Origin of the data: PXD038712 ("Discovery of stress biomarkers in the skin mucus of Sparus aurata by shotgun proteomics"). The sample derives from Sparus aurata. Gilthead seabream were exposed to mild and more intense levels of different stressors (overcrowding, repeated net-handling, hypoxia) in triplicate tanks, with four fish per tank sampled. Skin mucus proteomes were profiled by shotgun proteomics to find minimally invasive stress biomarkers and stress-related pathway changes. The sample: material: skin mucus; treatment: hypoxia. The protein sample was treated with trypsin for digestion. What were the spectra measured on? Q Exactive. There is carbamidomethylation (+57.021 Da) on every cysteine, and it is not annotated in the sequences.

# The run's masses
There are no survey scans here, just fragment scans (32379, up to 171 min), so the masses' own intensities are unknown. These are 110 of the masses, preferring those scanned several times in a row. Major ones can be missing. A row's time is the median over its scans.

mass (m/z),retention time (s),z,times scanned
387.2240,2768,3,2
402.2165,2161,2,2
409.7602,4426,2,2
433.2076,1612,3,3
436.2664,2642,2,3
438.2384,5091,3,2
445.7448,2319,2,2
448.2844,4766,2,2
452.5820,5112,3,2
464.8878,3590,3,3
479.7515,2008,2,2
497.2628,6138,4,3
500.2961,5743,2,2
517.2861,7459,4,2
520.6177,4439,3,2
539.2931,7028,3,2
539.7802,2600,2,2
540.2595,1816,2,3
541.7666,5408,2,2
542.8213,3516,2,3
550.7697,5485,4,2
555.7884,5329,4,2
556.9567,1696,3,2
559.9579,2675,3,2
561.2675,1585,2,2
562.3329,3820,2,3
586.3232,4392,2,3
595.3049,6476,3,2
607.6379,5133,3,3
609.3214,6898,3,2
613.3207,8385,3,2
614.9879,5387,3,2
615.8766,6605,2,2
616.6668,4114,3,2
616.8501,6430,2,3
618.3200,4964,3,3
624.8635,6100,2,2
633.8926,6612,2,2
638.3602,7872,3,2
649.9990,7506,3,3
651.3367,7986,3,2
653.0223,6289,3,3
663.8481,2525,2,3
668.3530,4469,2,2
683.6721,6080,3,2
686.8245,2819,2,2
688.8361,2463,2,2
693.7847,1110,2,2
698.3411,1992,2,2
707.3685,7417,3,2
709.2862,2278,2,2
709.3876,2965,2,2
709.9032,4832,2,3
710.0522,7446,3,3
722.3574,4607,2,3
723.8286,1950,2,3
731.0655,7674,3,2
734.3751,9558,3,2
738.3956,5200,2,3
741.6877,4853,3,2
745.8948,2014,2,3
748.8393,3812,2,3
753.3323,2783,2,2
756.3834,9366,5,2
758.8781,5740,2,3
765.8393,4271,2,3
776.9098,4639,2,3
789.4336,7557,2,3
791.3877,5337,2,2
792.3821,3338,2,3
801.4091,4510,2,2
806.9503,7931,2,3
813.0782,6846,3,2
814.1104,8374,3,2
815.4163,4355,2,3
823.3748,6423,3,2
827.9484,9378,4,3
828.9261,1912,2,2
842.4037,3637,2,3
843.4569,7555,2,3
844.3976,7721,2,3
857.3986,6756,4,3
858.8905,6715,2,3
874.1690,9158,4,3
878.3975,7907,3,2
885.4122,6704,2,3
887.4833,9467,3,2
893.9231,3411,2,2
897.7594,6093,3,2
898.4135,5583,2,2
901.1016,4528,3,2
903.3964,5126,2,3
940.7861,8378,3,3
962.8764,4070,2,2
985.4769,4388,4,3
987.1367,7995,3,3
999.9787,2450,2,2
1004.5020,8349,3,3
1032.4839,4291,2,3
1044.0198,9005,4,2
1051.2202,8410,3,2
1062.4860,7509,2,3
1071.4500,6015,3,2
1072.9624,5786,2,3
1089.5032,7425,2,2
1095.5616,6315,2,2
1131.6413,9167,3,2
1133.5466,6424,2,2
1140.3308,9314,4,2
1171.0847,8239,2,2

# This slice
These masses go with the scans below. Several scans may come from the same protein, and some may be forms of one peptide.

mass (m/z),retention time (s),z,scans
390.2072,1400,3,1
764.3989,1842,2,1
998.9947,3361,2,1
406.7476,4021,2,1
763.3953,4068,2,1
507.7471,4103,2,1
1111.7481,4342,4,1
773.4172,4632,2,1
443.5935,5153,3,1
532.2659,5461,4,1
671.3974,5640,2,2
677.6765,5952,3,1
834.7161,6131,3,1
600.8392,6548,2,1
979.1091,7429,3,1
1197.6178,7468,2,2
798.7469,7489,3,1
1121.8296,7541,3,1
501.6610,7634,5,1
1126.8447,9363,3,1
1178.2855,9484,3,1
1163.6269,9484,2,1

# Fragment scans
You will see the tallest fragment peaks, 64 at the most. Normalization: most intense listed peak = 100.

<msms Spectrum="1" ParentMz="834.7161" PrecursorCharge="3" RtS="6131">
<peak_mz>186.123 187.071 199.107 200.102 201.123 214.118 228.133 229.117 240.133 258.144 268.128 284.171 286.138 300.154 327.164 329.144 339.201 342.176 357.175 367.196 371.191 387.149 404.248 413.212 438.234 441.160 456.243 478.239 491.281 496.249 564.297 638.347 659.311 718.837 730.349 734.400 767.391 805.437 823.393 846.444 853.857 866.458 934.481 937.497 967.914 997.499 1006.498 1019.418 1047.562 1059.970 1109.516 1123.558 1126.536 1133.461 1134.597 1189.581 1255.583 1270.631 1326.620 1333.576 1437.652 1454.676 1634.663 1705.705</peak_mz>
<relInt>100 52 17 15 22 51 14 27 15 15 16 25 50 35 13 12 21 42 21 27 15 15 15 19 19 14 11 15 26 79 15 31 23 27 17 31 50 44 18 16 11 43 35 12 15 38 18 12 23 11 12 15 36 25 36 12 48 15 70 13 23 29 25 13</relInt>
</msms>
Peaks accounted for: y2 (284.171), y3^2+ (200.102), y4 (496.249), y5 (659.311), y6 (730.349), y8 (1019.418), y9 (1133.461), y11 (1333.576), y14 (1634.663), y15 (1705.705), b2 (187.071), b3 (286.138), b5 (456.243), y4-18 (478.239), b3-18 (268.128), b4-18 (367.196), b5-18 (438.234), a3 (258.144), AID internal (300.154), DLAG internal (357.175)
Leading candidate: EGVVAIDLAGDESLNCEAYPDHK
Match confidence: 0.99
Alternative assignments: none close

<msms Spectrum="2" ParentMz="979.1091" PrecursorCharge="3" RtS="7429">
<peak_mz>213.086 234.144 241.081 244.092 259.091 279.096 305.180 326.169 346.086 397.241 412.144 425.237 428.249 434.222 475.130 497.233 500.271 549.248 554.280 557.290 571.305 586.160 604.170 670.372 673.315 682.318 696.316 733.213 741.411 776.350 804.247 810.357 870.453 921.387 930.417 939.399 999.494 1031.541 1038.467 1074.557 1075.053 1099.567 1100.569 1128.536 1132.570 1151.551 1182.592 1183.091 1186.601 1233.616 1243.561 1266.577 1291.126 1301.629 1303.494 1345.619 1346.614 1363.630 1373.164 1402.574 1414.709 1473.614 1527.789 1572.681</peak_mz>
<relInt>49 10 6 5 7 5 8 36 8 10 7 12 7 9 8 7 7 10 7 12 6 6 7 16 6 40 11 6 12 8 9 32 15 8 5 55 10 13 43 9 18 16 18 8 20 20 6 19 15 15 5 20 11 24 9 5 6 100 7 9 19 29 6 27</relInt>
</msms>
Peaks accounted for: y2 (234.144), y3 (305.180), y4 (434.222), y5 (549.248), y6 (696.316), y7 (810.357), y8 (939.399), y9 (1038.467), y10 (1151.551), y11 (1266.577), y12 (1363.630), y12^2+ (682.318), b4 (428.249), b5 (557.290), b6 (670.372), b7 (741.411), b8 (870.453), b9 (999.494), b10 (1128.536), b11 (1243.561), b13 (1473.614), b14 (1572.681), y8-18 (921.387), y12-18 (1345.619), y12-17 (1346.614), y12-18^2+ (673.315), PD internal (213.086), EE-18 internal (241.081), EN internal (244.092), EE internal (259.091), PDL internal (326.169), DDD internal (346.086), VPDL internal (425.237), EDDD internal (475.130), KEEI internal (500.271), PDLVE internal (554.280)
Leading candidate: AVKEEIAEEEDDDVPDLVENFDEASK
Match confidence: 0.99
Alternative assignments: none close

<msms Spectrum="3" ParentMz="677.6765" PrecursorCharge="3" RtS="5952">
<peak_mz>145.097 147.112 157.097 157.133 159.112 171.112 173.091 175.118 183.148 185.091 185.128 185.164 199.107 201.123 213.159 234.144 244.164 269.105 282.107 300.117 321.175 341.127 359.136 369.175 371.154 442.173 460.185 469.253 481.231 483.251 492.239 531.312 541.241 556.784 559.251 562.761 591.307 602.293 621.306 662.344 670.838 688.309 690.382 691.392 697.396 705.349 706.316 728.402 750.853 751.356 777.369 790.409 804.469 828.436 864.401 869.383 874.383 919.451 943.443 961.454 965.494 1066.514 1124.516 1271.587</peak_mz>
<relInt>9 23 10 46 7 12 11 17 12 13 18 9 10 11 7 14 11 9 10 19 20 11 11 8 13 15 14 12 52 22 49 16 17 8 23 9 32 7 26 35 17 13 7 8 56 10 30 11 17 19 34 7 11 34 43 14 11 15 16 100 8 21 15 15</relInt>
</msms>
Peaks accounted for: y1 (147.112), y2 (234.144), y3 (321.175), y5 (531.312), y7 (790.409), y8 (919.451), y9 (1066.514), y10^2+ (602.293), b6 (697.396), b7 (828.436), b8 (965.494), b8^2+ (483.251), b9^2+ (556.784), b10^2+ (621.306), b11^2+ (670.838), b12^2+ (750.853), b12^2+ isotope (751.356)
Leading candidate: RLLAQDMHFEVCPISSK
Match confidence: 0.99
Alternative assignments: none close

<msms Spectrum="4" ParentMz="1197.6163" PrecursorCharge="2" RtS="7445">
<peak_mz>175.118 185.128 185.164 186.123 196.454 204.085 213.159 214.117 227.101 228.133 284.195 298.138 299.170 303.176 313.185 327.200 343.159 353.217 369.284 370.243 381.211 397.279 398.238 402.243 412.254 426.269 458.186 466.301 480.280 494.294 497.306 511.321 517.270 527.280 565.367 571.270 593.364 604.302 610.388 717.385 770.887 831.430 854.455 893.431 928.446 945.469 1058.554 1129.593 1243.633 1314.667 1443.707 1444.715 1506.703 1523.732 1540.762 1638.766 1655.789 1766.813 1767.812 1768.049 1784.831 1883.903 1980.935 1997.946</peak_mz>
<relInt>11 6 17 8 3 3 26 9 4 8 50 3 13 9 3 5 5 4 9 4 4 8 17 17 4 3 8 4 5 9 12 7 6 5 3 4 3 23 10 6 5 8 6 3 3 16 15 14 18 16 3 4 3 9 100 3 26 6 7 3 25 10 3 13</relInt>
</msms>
Peaks accounted for: y1 (175.118), y2 (303.176), y3 (402.243), y4 (517.270), y5 (604.302), y6 (717.385), y7 (831.430), y8 (945.469), y9 (1058.554), y10 (1129.593), y11 (1243.633), y12 (1314.667), y13 (1443.707), y14 (1540.762), y14^2+ (770.887), y15 (1655.789), y16 (1784.831), y17 (1883.903), y18 (1997.946), b2 (213.159), b3 (284.195), b4 (397.279), b5 (511.321), b6 (610.388), b8 (854.455), y8-17 (928.446), y14-17 (1523.732), y15-17 (1638.766), y16-18 (1766.813), y16-17 (1767.812), b5-17 (494.294), b6-17 (593.364), a2 (185.164), a4 (369.284), IA internal (185.128), NV-28 internal (186.123), NV internal (214.117), PE internal (227.101), IN internal (228.133), PEA internal (298.138), AIN internal (299.170), INV internal (327.200), NVE internal (343.159), AINV internal (398.238), IAIN internal (412.254), NVED internal (458.186), y13 isotope (1444.715)
Leading candidate: VIAINVEDPEANALNNISDVQR
Match confidence: 0.99
Alternative assignments: none close

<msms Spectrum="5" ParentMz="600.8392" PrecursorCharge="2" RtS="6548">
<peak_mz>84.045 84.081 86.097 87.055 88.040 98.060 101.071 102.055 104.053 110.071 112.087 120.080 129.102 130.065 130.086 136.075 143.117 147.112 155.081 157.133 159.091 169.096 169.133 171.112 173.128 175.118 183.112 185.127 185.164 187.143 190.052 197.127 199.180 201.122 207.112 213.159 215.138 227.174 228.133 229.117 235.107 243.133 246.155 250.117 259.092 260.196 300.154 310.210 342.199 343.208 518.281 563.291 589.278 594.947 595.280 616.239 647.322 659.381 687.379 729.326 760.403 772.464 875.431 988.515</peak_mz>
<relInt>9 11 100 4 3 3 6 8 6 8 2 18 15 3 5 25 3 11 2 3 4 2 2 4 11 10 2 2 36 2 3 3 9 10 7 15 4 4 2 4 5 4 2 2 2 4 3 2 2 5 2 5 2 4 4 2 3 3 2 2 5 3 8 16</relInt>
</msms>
Peaks accounted for: y1 (147.112), y2 (260.196), y4 (518.281), y5 (647.322), y6 (760.403), y7 (875.431), y8 (988.515), b2 (213.159), y1-18 (129.102), y1-17 (130.086), a2 (185.164), IL-28 internal (199.180), LD-28 internal (201.122), LE-28 internal (215.138), IL internal (227.174), LD internal (229.117), LE internal (243.133), EE internal (259.092), ILD internal (342.199), imm(E-18) (84.045), imm(K-17) (84.081), imm(L/I) (86.097), imm(D) (88.040), imm(E) (102.055)
Leading candidate: VILDLEEELK
Match confidence: 0.99
Alternative assignments: none close

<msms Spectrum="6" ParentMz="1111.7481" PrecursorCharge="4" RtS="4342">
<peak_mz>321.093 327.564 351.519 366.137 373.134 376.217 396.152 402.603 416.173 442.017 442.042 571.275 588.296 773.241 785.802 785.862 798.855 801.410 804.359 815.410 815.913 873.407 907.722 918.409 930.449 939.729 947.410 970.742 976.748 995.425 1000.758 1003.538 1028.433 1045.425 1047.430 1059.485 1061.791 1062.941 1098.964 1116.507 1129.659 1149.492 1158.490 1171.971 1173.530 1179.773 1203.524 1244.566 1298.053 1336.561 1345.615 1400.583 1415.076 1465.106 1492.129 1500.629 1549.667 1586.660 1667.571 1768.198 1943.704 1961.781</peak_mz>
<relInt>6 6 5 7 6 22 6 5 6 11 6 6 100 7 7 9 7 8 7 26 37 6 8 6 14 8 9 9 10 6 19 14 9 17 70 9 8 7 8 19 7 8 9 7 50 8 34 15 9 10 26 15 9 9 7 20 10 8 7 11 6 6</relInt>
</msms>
Peaks accounted for: nothing assigned
Leading candidate: unassigned

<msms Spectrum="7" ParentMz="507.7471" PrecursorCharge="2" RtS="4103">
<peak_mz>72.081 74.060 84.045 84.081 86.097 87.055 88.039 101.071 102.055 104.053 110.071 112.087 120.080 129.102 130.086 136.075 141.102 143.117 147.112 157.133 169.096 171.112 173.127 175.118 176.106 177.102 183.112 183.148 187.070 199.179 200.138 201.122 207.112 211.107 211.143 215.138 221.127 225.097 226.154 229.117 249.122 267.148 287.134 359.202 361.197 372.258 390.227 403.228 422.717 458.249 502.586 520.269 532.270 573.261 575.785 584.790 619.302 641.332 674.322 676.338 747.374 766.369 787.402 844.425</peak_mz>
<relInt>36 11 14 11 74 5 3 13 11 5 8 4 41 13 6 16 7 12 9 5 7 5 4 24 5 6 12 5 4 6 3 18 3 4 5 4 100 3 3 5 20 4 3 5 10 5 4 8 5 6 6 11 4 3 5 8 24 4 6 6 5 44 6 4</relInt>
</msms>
Peaks accounted for: y1 (175.118), y3 (403.228), y4 (532.270), y5 (619.302), y6 (766.369), b2 (249.122), y2-17 (287.134), a1 (74.060), a2 (221.127), EV-28 internal (201.122), EV-18 internal (211.107), EV internal (229.117), imm(V) (72.081), imm(E-18) (84.045), imm(E) (102.055), imm(R-17) (112.087), imm(F) (120.080)
Leading candidate: TFFSEVER
Match confidence: 0.99
Alternative assignments: none close

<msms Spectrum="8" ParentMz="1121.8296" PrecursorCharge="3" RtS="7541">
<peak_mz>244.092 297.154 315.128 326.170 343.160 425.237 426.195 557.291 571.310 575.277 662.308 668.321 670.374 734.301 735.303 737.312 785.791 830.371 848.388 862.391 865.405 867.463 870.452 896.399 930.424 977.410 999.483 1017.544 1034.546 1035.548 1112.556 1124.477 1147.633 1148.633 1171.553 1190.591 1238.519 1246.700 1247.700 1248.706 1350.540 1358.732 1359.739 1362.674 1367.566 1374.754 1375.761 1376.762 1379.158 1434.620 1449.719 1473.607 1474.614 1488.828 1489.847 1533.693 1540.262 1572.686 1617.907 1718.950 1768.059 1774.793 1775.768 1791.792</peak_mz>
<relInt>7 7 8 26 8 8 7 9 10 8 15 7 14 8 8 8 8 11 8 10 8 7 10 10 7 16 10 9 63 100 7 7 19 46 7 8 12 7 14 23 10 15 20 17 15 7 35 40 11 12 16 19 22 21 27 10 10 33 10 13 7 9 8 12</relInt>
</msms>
Compared with scan 2, the neutral mass is about 428.16 Da heavier. Shared peaks include that scan's b5, b6, b8, b9, b13 and b14. Moved by the same mass: that scan's y2 to 662.308 (y6 here), y4 to 862.391 (y8 here), y5 to 977.410 (y9 here), y6 to 1124.477 (y10 here), y7 to 1238.519 (y11 here).
Peaks accounted for: y5 (575.277), y6 (662.308), y8 (862.391), y9 (977.410), y10 (1124.477), y11 (1238.519), y12 (1367.566), y16 (1791.792), y16^2+ (896.399), b5 (557.291), b6 (670.374), b8 (870.452), b9 (999.483), b13 (1473.607), b13^2+ (737.312), b14 (1572.686), y3-18 (315.128), y12-17 (1350.540), PDL internal (326.170), VEN internal (343.160), VPDL internal (425.237), PDLVEN internal (668.321), b13 isotope (1474.614)
Leading candidate: AVKEEIAEEEDDDVPDLVENFDEASKNEAN
Match confidence: 0.90
Alternative assignments: none close

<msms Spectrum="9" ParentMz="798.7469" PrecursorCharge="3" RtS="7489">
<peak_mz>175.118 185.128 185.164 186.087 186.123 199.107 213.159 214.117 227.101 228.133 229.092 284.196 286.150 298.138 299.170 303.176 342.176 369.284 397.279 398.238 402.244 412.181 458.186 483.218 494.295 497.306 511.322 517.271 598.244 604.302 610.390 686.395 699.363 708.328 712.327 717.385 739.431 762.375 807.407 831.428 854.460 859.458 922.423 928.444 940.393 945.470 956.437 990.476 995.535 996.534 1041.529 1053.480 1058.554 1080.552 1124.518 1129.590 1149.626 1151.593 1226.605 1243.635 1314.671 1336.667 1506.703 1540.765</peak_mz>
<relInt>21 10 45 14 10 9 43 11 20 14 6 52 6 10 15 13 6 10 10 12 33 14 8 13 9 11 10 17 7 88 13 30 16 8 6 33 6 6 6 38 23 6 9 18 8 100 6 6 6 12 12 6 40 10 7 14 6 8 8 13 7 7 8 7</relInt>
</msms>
Same neutral mass as scan 4, in a different charge state. The peaks in common include scan 4's y6, y7, y8, y9, y10, y11, y12 and y14.
Peaks accounted for: y1 (175.118), y2 (303.176), y3 (402.244), y4 (517.271), y5 (604.302), y6 (717.385), y7 (831.428), y8 (945.470), y9 (1058.554), y10 (1129.590), y11 (1243.635), y12 (1314.671), y14 (1540.765), b2 (213.159), b3 (284.196), b4 (397.279), b5 (511.322), b6 (610.390), b7 (739.431), b8 (854.460), b10 (1080.552), b11 (1151.593), b13 (1336.667), y2-17 (286.150), y8-17 (928.444), y9-17 (1041.529), y11-17 (1226.605), y14-17^2+ (762.375), y18-18^2+ (990.476), b5-17 (494.295), a2 (185.164), a4 (369.284), IA internal (185.128), AN internal (186.087), NV-28 internal (186.123), PE-28 internal (199.107), NV internal (214.117), PE internal (227.101), IN internal (228.133), NN internal (229.092), PEA internal (298.138), AIN internal (299.170), LNN internal (342.176), AINV internal (398.238), PEAN internal (412.181), NVED internal (458.186), PEANA internal (483.218)
Leading candidate: VIAINVEDPEANALNNISDVQR
Match confidence: 0.99
Alternative assignments: none close

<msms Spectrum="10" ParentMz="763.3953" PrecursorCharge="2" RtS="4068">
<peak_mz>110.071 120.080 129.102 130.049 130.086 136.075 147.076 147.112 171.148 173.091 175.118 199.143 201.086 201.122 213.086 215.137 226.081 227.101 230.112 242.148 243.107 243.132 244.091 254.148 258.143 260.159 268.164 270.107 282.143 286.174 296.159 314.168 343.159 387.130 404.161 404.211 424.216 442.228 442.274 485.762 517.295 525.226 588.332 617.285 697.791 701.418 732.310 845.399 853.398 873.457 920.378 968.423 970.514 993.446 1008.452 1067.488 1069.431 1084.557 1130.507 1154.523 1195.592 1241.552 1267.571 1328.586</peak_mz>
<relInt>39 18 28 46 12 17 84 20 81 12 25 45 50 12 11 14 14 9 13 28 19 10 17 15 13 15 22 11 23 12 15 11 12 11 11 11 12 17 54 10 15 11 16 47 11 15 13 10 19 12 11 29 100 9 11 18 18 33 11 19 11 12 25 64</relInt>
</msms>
Peaks accounted for: y1 (147.112), y3 (404.211), y4 (517.295), y5 (588.332), y6 (701.418), y8 (873.457), y9 (970.514), y9^2+ (485.762), y10 (1084.557), b2 (201.086), b3 (314.168), b4 (442.228), y1-18 (129.102), y1-17 (130.086), y2-18 (258.143), y11-17 (1195.592), b3-18 (296.159), b4-18 (424.216), a2 (173.091), a3 (286.174), PGD internal (270.107)
Leading candidate: EAIQNPGDLALQEK
Match confidence: 0.99
Alternative assignments: none close

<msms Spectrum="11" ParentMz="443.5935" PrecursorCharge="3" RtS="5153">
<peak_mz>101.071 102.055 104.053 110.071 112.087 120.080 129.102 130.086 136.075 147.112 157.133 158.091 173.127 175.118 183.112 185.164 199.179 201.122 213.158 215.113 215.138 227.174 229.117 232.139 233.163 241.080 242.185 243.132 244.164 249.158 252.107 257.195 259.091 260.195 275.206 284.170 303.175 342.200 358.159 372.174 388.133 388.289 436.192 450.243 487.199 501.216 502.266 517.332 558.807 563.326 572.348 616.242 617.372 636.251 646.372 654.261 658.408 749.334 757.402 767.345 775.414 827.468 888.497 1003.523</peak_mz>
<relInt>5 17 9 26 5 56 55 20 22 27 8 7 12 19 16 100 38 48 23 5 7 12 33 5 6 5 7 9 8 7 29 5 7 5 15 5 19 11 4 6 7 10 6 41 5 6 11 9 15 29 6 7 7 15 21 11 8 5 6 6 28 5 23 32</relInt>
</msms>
Against scan 5, this peptide measures about 128.09 Da heavier. Recurring here: that scan's b2 and y1. Moved by the same mass: that scan's y2 to 388.289 (y3 here), y4 to 646.372 (y5 here), y5 to 775.414 (y6 here), y6 to 888.497 (y7 here), y7 to 1003.523 (y8 here).
Peaks accounted for: y1 (147.112), y2 (275.206), y3 (388.289), y4 (517.332), y5 (646.372), y6 (775.414), y7 (888.497), y8 (1003.523), y8^2+ (502.266), y9^2+ (558.807), b2 (213.158), y1-18 (129.102), y1-17 (130.086), y2-18 (257.195), y6-18 (757.402), a2 (185.164), ILD internal (342.200), DLE internal (358.159), LEE internal (372.174), EEE internal (388.133), DLEE internal (487.199), LEEE internal (501.216), imm(E) (102.055)
Leading candidate: VILDLEEELKK
Match confidence: 0.99
Alternative assignments: none close
Probable second peptide in the scan: HNPSMSILFAGR [z=3] - y1 (175.118), y2 (232.139), b2 (252.107), y3 (303.175), b4 (436.192), y4 (450.243), y5 (563.326), b6 (654.261), b7 (767.345)

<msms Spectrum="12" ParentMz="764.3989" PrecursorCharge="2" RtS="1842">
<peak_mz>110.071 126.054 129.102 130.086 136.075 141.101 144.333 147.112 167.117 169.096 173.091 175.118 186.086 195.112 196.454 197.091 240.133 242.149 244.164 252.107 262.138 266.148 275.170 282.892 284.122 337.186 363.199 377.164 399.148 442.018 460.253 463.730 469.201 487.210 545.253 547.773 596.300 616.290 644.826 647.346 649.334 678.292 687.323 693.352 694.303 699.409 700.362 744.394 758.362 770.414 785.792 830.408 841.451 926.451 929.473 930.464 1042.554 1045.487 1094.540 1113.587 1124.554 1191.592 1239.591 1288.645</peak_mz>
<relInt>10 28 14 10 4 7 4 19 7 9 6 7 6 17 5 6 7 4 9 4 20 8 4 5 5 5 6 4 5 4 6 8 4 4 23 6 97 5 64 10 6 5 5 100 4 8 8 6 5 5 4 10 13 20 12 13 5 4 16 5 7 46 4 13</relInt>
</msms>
Peaks accounted for: y1 (147.112), y2 (262.138), y3 (377.164), y5 (545.253), y6 (616.290), y7 (687.323), y8 (758.362), y10 (926.451), y10^2+ (463.730), y12 (1094.540), y12^2+ (547.773), y13 (1191.592), y13^2+ (596.300), y14 (1288.645), y14^2+ (644.826), y15^2+ (693.352), b3 (240.133), b4 (337.186), b9 (770.414), b10 (841.451), y1-18 (129.102), y1-17 (130.086), AP-28 internal (141.101), PP-28 internal (167.117), AP internal (169.096), PP internal (195.112), APP internal (266.148), PAD internal (284.122), APPP internal (363.199), PADD internal (399.148), PPPPA internal (460.253)
Leading candidate: AAPPPPAPAAAAPADDK
Match confidence: 0.99
Alternative assignments: none close

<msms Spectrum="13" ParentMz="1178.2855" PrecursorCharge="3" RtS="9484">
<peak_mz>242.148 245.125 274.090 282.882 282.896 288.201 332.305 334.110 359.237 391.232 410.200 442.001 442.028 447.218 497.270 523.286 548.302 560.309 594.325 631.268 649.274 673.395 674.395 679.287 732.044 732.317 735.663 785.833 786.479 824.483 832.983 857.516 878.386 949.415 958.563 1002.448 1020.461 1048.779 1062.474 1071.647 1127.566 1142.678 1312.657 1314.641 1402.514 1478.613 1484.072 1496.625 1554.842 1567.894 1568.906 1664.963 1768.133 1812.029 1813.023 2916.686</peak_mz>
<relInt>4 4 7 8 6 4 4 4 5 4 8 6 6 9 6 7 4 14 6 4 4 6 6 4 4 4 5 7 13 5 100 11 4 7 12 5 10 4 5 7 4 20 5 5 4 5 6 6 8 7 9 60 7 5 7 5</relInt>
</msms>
Peaks accounted for: y2 (288.201), y3 (359.237), y5 (560.309), y6 (673.395), y7 (786.479), y8 (857.516), y9 (958.563), y10 (1071.647), y11 (1142.678), y15 (1567.894), y16 (1664.963), y16^2+ (832.983), y17 (1812.029), b6 (649.274), b8 (878.386), b9 (949.415), b10 (1020.461), b6-18 (631.268), b7-18 (732.317), b10-18 (1002.448), b15-17 (1478.613), QI internal (242.148), FP internal (245.125), PPSQ internal (410.200), PSQIA internal (497.270), PPSQI internal (523.286), PPSQIA internal (594.325), y15 isotope (1568.906), y17 isotope (1813.023)
Leading candidate: SADDFLTQAAMTDAGLLFPPSQIALTAILNSALR
Match confidence: 0.90
Alternative assignments: none close

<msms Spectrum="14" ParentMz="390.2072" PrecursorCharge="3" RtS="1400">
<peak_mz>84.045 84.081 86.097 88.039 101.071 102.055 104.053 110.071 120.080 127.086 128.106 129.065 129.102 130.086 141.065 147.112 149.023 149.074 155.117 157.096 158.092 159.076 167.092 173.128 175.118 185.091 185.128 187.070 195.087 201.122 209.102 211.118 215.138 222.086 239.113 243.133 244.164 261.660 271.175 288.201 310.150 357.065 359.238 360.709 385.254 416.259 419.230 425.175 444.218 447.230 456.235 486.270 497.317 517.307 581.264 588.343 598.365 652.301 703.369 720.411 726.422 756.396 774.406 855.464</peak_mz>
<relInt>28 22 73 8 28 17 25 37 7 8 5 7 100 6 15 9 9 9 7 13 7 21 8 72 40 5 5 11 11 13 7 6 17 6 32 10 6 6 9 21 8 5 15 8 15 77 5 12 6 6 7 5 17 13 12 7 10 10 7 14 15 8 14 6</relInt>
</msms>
Peaks accounted for: y1 (175.118), y2 (288.201), y3 (359.238), y4 (416.259), y5 (517.307), y6 (588.343), y7 (703.369), y8 (774.406), y9^2+ (456.235), b2 (157.096), b6 (581.264), b7 (652.301), y1-17 (158.092), y2-17 (271.175), y8-18 (756.396), y9-18^2+ (447.230), a2 (129.102), GA-28 internal (101.071), GA internal (129.065), TG-18 internal (141.065), TG internal (159.076), VT-28 internal (173.128), AL internal (185.128), AD internal (187.070), VT internal (201.122), HA internal (209.102), TH-28 internal (211.118), TH internal (239.113), THA internal (310.150), THAD internal (425.175), imm(L/I) (86.097), imm(D) (88.039), imm(H) (110.071)
Leading candidate: GVTHADATGALR
Match confidence: 0.99
Alternative assignments: none close

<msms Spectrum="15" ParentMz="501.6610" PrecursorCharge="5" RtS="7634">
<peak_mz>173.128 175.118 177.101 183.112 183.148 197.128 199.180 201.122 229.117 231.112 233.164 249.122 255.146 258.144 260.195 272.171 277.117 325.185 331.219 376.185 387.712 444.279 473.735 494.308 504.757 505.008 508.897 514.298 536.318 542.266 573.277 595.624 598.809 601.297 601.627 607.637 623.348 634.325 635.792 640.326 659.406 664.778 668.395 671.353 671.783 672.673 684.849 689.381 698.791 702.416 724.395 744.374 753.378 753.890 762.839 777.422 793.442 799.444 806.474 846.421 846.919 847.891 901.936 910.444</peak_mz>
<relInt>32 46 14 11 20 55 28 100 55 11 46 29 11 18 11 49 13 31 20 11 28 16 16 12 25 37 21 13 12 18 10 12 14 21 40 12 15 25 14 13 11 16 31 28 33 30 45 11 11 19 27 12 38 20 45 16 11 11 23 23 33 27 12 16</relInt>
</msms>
Peaks accounted for: y1 (175.118), y2 (331.219), y7^2+ (387.712), y9^2+ (473.735), y10^2+ (542.266), y11^2+ (598.809), y12^2+ (634.325), y13^2+ (684.849), y14^2+ (753.378), y15^2+ (846.421), y16^2+ (910.444), y17^3+ (640.326), y18^3+ (672.673), b2 (229.117), b3 (376.185), b16^3+ (601.297), y14-18^2+ (744.374), y16-17^2+ (901.936), a2 (201.122), TGV internal (258.144), PVQ internal (325.185), b16^3+ isotope (601.627), y15^2+ isotope (846.919)
Leading candidate: VEFLPVQWHTALHGDATGVDRR
Match confidence: 0.99
Alternative assignments: none close

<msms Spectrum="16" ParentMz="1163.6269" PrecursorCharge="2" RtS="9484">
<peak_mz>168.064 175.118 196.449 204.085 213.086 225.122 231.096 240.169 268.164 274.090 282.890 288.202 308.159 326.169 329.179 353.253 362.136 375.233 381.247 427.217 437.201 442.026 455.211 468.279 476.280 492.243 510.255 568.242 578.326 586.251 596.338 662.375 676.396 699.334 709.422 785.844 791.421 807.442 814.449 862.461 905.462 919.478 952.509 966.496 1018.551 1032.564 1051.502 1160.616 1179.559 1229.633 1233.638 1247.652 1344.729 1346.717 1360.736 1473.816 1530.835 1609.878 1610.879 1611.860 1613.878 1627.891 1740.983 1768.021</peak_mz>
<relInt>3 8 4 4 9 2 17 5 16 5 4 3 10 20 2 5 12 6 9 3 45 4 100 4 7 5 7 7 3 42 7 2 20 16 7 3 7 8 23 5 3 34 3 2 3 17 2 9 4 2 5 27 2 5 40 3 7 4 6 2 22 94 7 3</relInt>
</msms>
Peaks accounted for: y1 (175.118), y2 (288.202), y3 (375.233), y4 (476.280), y6 (676.396), y7 (791.421), y8 (862.461), y9 (919.478), y10 (1032.564), y11 (1160.616), y12 (1247.652), y13 (1360.736), y14 (1473.816), y15 (1530.835), y16 (1627.891), y16^2+ (814.449), y17 (1740.983), b2 (225.122), b3 (326.169), b4 (455.211), b5 (586.251), b6 (699.334), b9 (966.496), y12-18 (1229.633), y16-18 (1609.878), y16-17 (1610.879), b3-18 (308.159), b4-18 (437.201), b5-18 (568.242), a4 (427.217), TE-18 internal (213.086), TE internal (231.096), LPG internal (268.164), LSQ internal (329.179), TEM internal (362.136), LPGI internal (381.247), PGILS internal (468.279), PGILSQ internal (596.338)
Leading candidate: (-17.03)-QLTEMLPGILSQLGADSLTSLR
Match confidence: 0.90
Alternative assignments: none close

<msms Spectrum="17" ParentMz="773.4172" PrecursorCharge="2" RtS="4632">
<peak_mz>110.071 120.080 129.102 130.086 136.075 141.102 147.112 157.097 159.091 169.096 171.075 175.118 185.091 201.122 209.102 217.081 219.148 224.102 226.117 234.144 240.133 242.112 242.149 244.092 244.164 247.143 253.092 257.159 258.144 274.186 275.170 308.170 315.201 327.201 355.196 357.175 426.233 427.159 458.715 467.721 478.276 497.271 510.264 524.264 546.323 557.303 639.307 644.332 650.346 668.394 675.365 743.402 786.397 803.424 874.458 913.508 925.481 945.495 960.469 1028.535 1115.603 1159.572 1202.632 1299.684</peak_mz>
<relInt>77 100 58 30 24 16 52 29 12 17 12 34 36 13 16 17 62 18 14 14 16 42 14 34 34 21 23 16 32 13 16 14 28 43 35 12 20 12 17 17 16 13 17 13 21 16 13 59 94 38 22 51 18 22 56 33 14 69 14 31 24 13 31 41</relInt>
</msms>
Peaks accounted for: y1 (147.112), y2 (275.170), y5 (546.323), y6 (675.365), y7 (803.424), y8 (874.458), y9 (945.495), y11 (1115.603), y12 (1202.632), y13 (1299.684), y13^2+ (650.346), b2 (247.143), b8 (743.402), y1-18 (129.102), y1-17 (130.086), y2-18 (257.159), y2-17 (258.144), y7-17 (786.397), a2 (219.148), PS-28 internal (157.097), PS internal (185.091), PSG-18 internal (224.102), PSG internal (242.112), IQ internal (242.149), PSGL internal (355.196), PSGLA internal (426.233), PSGLAA internal (497.271), imm(F) (120.080)
Leading candidate: VFPSGLAAQEGTIQK
Match confidence: 0.99
Alternative assignments: none close

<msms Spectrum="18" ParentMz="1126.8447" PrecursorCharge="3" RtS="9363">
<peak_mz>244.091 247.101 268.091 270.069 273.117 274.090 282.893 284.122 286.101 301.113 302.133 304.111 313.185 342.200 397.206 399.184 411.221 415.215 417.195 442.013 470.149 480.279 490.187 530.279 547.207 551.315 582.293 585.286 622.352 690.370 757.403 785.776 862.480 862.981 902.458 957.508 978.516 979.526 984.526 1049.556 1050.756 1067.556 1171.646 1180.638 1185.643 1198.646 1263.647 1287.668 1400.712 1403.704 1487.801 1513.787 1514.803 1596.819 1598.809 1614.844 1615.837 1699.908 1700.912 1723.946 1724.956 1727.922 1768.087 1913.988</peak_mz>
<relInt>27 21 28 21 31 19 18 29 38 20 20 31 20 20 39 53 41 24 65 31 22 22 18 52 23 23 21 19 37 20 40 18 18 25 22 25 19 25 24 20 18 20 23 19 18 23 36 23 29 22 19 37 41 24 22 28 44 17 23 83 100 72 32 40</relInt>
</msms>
Peaks accounted for: y2 (247.101), y5 (490.187), y6 (547.207), b3 (304.111), b4 (417.195), b5 (530.279), b8 (902.458), b10 (1171.646), b12 (1400.712), b13 (1513.787), b13^2+ (757.403), b14 (1614.844), b15 (1727.922), b16 (1913.988), b16^2+ (957.508), b3-18 (286.101), b4-18 (399.184), b14-18 (1596.819), EGG internal (244.091), EGN internal (301.113), b13 isotope (1514.803), b14 isotope (1615.837)
Leading candidate: DSTLIMQLLRDNLTLWTSDQQDDEGGEGNN
Match confidence: 0.90
Alternative assignments: none close

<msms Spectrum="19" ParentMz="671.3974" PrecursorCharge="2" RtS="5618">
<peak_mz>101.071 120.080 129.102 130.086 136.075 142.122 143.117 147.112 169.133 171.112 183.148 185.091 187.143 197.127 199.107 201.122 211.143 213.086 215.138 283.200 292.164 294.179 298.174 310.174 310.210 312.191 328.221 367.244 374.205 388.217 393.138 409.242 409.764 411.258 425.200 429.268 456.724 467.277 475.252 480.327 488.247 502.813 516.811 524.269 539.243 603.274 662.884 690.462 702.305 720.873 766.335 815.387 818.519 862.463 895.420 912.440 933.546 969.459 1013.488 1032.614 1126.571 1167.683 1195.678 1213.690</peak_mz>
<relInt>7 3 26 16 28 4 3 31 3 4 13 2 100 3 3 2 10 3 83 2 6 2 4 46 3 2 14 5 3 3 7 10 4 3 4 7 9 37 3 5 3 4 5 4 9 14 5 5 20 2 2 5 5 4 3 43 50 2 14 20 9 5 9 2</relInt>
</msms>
Peaks accounted for: nothing assigned
Leading candidate: no confident match
Several fragments fit a peptide of similar m/z: TLLTPIYNDYK [z=2] - y1 (147.112), b2 (215.138), y2 (310.174), b3 (328.221), y3 (425.200), b4 (429.268), y4 (539.243), y5 (702.305), y7 (912.440), y8 (1013.488), y9 (1126.571)

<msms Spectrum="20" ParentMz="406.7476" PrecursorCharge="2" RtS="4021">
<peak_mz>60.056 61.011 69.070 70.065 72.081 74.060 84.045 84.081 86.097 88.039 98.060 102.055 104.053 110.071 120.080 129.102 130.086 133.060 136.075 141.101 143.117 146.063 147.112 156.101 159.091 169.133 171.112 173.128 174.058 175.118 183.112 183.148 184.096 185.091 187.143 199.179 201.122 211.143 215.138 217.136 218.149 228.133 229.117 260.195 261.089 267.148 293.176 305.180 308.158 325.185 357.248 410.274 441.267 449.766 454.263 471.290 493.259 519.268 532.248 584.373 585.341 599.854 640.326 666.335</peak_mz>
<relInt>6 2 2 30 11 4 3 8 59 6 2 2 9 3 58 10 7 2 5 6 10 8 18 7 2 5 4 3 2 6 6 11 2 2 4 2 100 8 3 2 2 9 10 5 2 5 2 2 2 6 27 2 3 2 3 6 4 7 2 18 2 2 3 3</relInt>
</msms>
Peaks accounted for: y1 (147.112), y2 (260.195), y3 (357.248), y4 (471.290), y5 (584.373), b2 (229.117), y1-18 (129.102), y1-17 (130.086), y4-17 (454.263), a1 (88.039), a2 (201.122), PI-28 internal (183.148), PI internal (211.143), LN internal (228.133), LNP internal (325.185), imm(P) (70.065), imm(K-17) (84.081), imm(L/I) (86.097)
Leading candidate: DILNPIK
Match confidence: 0.95
Alternative assignments: none close

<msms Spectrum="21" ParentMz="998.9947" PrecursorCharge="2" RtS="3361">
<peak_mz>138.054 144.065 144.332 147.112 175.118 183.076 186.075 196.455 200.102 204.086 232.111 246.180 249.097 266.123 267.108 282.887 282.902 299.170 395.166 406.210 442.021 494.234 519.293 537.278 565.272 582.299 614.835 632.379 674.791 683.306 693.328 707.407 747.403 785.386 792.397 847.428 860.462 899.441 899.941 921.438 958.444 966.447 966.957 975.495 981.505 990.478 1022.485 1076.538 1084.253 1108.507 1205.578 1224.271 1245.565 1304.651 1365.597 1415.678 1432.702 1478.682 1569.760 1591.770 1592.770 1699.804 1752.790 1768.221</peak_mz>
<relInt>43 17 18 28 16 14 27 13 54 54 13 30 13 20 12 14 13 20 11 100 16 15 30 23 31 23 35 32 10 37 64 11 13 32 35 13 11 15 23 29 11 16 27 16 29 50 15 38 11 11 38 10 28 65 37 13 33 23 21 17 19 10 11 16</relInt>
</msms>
Peaks accounted for: y1 (147.112), y2 (246.180), y3 (406.210), y4 (519.293), y5 (632.379), y6 (747.403), y8 (975.495), y9 (1076.538), y10 (1205.578), y11 (1304.651), y12 (1432.702), y13 (1569.760), y13^2+ (785.386), y15^2+ (899.441), b2 (200.102), b3 (299.170), b5 (565.272), b6 (693.328), b7 (792.397), b8 (921.438), b9 (1022.485), b12 (1365.597), b12^2+ (683.306), b13 (1478.682), b14 (1591.770), y12-17 (1415.678), b2-17 (183.076), b12-17^2+ (674.791), a5 (537.278), precursor-17^2+ (990.478), EH-18 internal (249.097), HQ internal (266.123), EH internal (267.108), EHQ internal (395.166), QVEH internal (494.234), y15^2+ isotope (899.941), b14 isotope (1592.770)
Leading candidate: AQVEHQVETNNDLLCVK
Match confidence: 0.99
Alternative assignments: none close

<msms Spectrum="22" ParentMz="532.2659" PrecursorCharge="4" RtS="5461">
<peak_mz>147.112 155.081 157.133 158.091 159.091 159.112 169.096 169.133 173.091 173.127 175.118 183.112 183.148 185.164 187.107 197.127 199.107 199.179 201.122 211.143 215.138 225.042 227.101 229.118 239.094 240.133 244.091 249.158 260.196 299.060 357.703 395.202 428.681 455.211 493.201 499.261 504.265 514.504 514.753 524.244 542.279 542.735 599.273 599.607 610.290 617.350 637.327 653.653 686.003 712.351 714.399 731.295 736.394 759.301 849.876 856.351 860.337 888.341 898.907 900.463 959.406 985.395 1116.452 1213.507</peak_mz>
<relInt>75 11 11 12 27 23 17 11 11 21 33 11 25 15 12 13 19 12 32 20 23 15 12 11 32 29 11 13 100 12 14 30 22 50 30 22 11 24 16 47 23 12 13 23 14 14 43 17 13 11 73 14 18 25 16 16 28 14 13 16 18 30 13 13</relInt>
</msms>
Peaks accounted for: y1 (147.112), y2 (260.196), y4 (504.265), y5 (617.350), y6 (714.399), y6^2+ (357.703), y17^4+ (514.504), b2 (169.096), PLED internal (455.211), imm(W) (159.091), y17^4+ isotope (514.753)
Leading candidate: APEGRDWDEVEKPLEDLK
Match confidence: 0.90
Alternative assignments: none close

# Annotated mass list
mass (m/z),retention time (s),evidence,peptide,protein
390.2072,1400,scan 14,GVTHADATGALR,IL16
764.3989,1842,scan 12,AAPPPPAPAAAAPADDK,"Keratin, type I cytoskeletal 18-like (A0A671WW90) (or a close relative)"
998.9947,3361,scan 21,AQVEHQVETNNDLLCVK,"Keratin, type I cytoskeletal 18-like (A0A671WW90) (or a close relative)"
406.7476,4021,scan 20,DILNPIK,PPA1
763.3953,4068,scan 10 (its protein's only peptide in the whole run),EAIQNPGDLALQEK,fam49al (rests on one peptide)
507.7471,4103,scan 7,TFFSEVER,PA2G4
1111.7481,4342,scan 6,unlabelled,-
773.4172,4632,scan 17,VFPSGLAAQEGTIQK,IL16
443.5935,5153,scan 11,VILDLEEELKK,"Keratin, type I cytoskeletal 18-like (A0A671WW90) (or a close relative)"
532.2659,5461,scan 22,APEGRDWDEVEKPLEDLK,"Keratin, type I cytoskeletal 18-like (A0A671WW90) (or a close relative)"
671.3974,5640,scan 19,unlabelled,-
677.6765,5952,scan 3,RLLAQDMHFEVCPISSK,ADA
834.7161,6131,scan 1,EGVVAIDLAGDESLNCEAYPDHK,ADA
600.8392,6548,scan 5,VILDLEEELK,"Keratin, type I cytoskeletal 18-like (A0A671WW90) (or a close relative)"
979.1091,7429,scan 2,AVKEEIAEEEDDDVPDLVENFDEASK,Transcription factor BTF3 (A0A671VFF9)
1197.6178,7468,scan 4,VIAINVEDPEANALNNISDVQR,PPA1
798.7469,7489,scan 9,VIAINVEDPEANALNNISDVQR,PPA1
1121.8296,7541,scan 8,AVKEEIAEEEDDDVPDLVENFDEASKNEAN,Transcription factor BTF3 (A0A671VFF9)
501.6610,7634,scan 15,VEFLPVQWHTALHGDATGVDRR,SEC23IP
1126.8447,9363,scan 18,DSTLIMQLLRDNLTLWTSDQQDDEGGEGNN,YWHAG
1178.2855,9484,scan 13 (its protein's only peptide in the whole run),SADDFLTQAAMTDAGLLFPPSQIALTAILNSALR,CCNH (rests on one peptide)
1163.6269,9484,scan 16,(-17.03)-QLTEMLPGILSQLGADSLTSLR,Transcription factor BTF3 (A0A671VFF9)

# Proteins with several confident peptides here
- Scans 1 and 3: 2 peptides of Adenosine deaminase (ADA, A0A671UZQ4). These scans cover residues 248-270 and 323-339 of its 432 residues.
- Scans 2, 8 and 16: 3 peptides of Transcription factor BTF3 (LOC115571890, A0A671VFF9). These scans cover residues 93-114 and 129-158 of its 158 residues.
- Scans 4, 9 and 20: 2 peptides of inorganic diphosphatase (PPA1, A0A671XX14). These scans cover residues 65-71 and 157-178 of its 291 residues.
- Scans 5, 11, 12, 21 and 22: 5 peptides of Keratin, type I cytoskeletal 18-like (LOC115577206, A0A671WW90). These scans cover residues 108-124, 164-181, 384-394 and 397-413 of its 554 residues.
- Scans 14 and 17: 2 peptides of Interleukin 16 (IL16, A0A671TQB0). These scans cover residues 1419-1433 and 1447-1458 of its 1590 residues.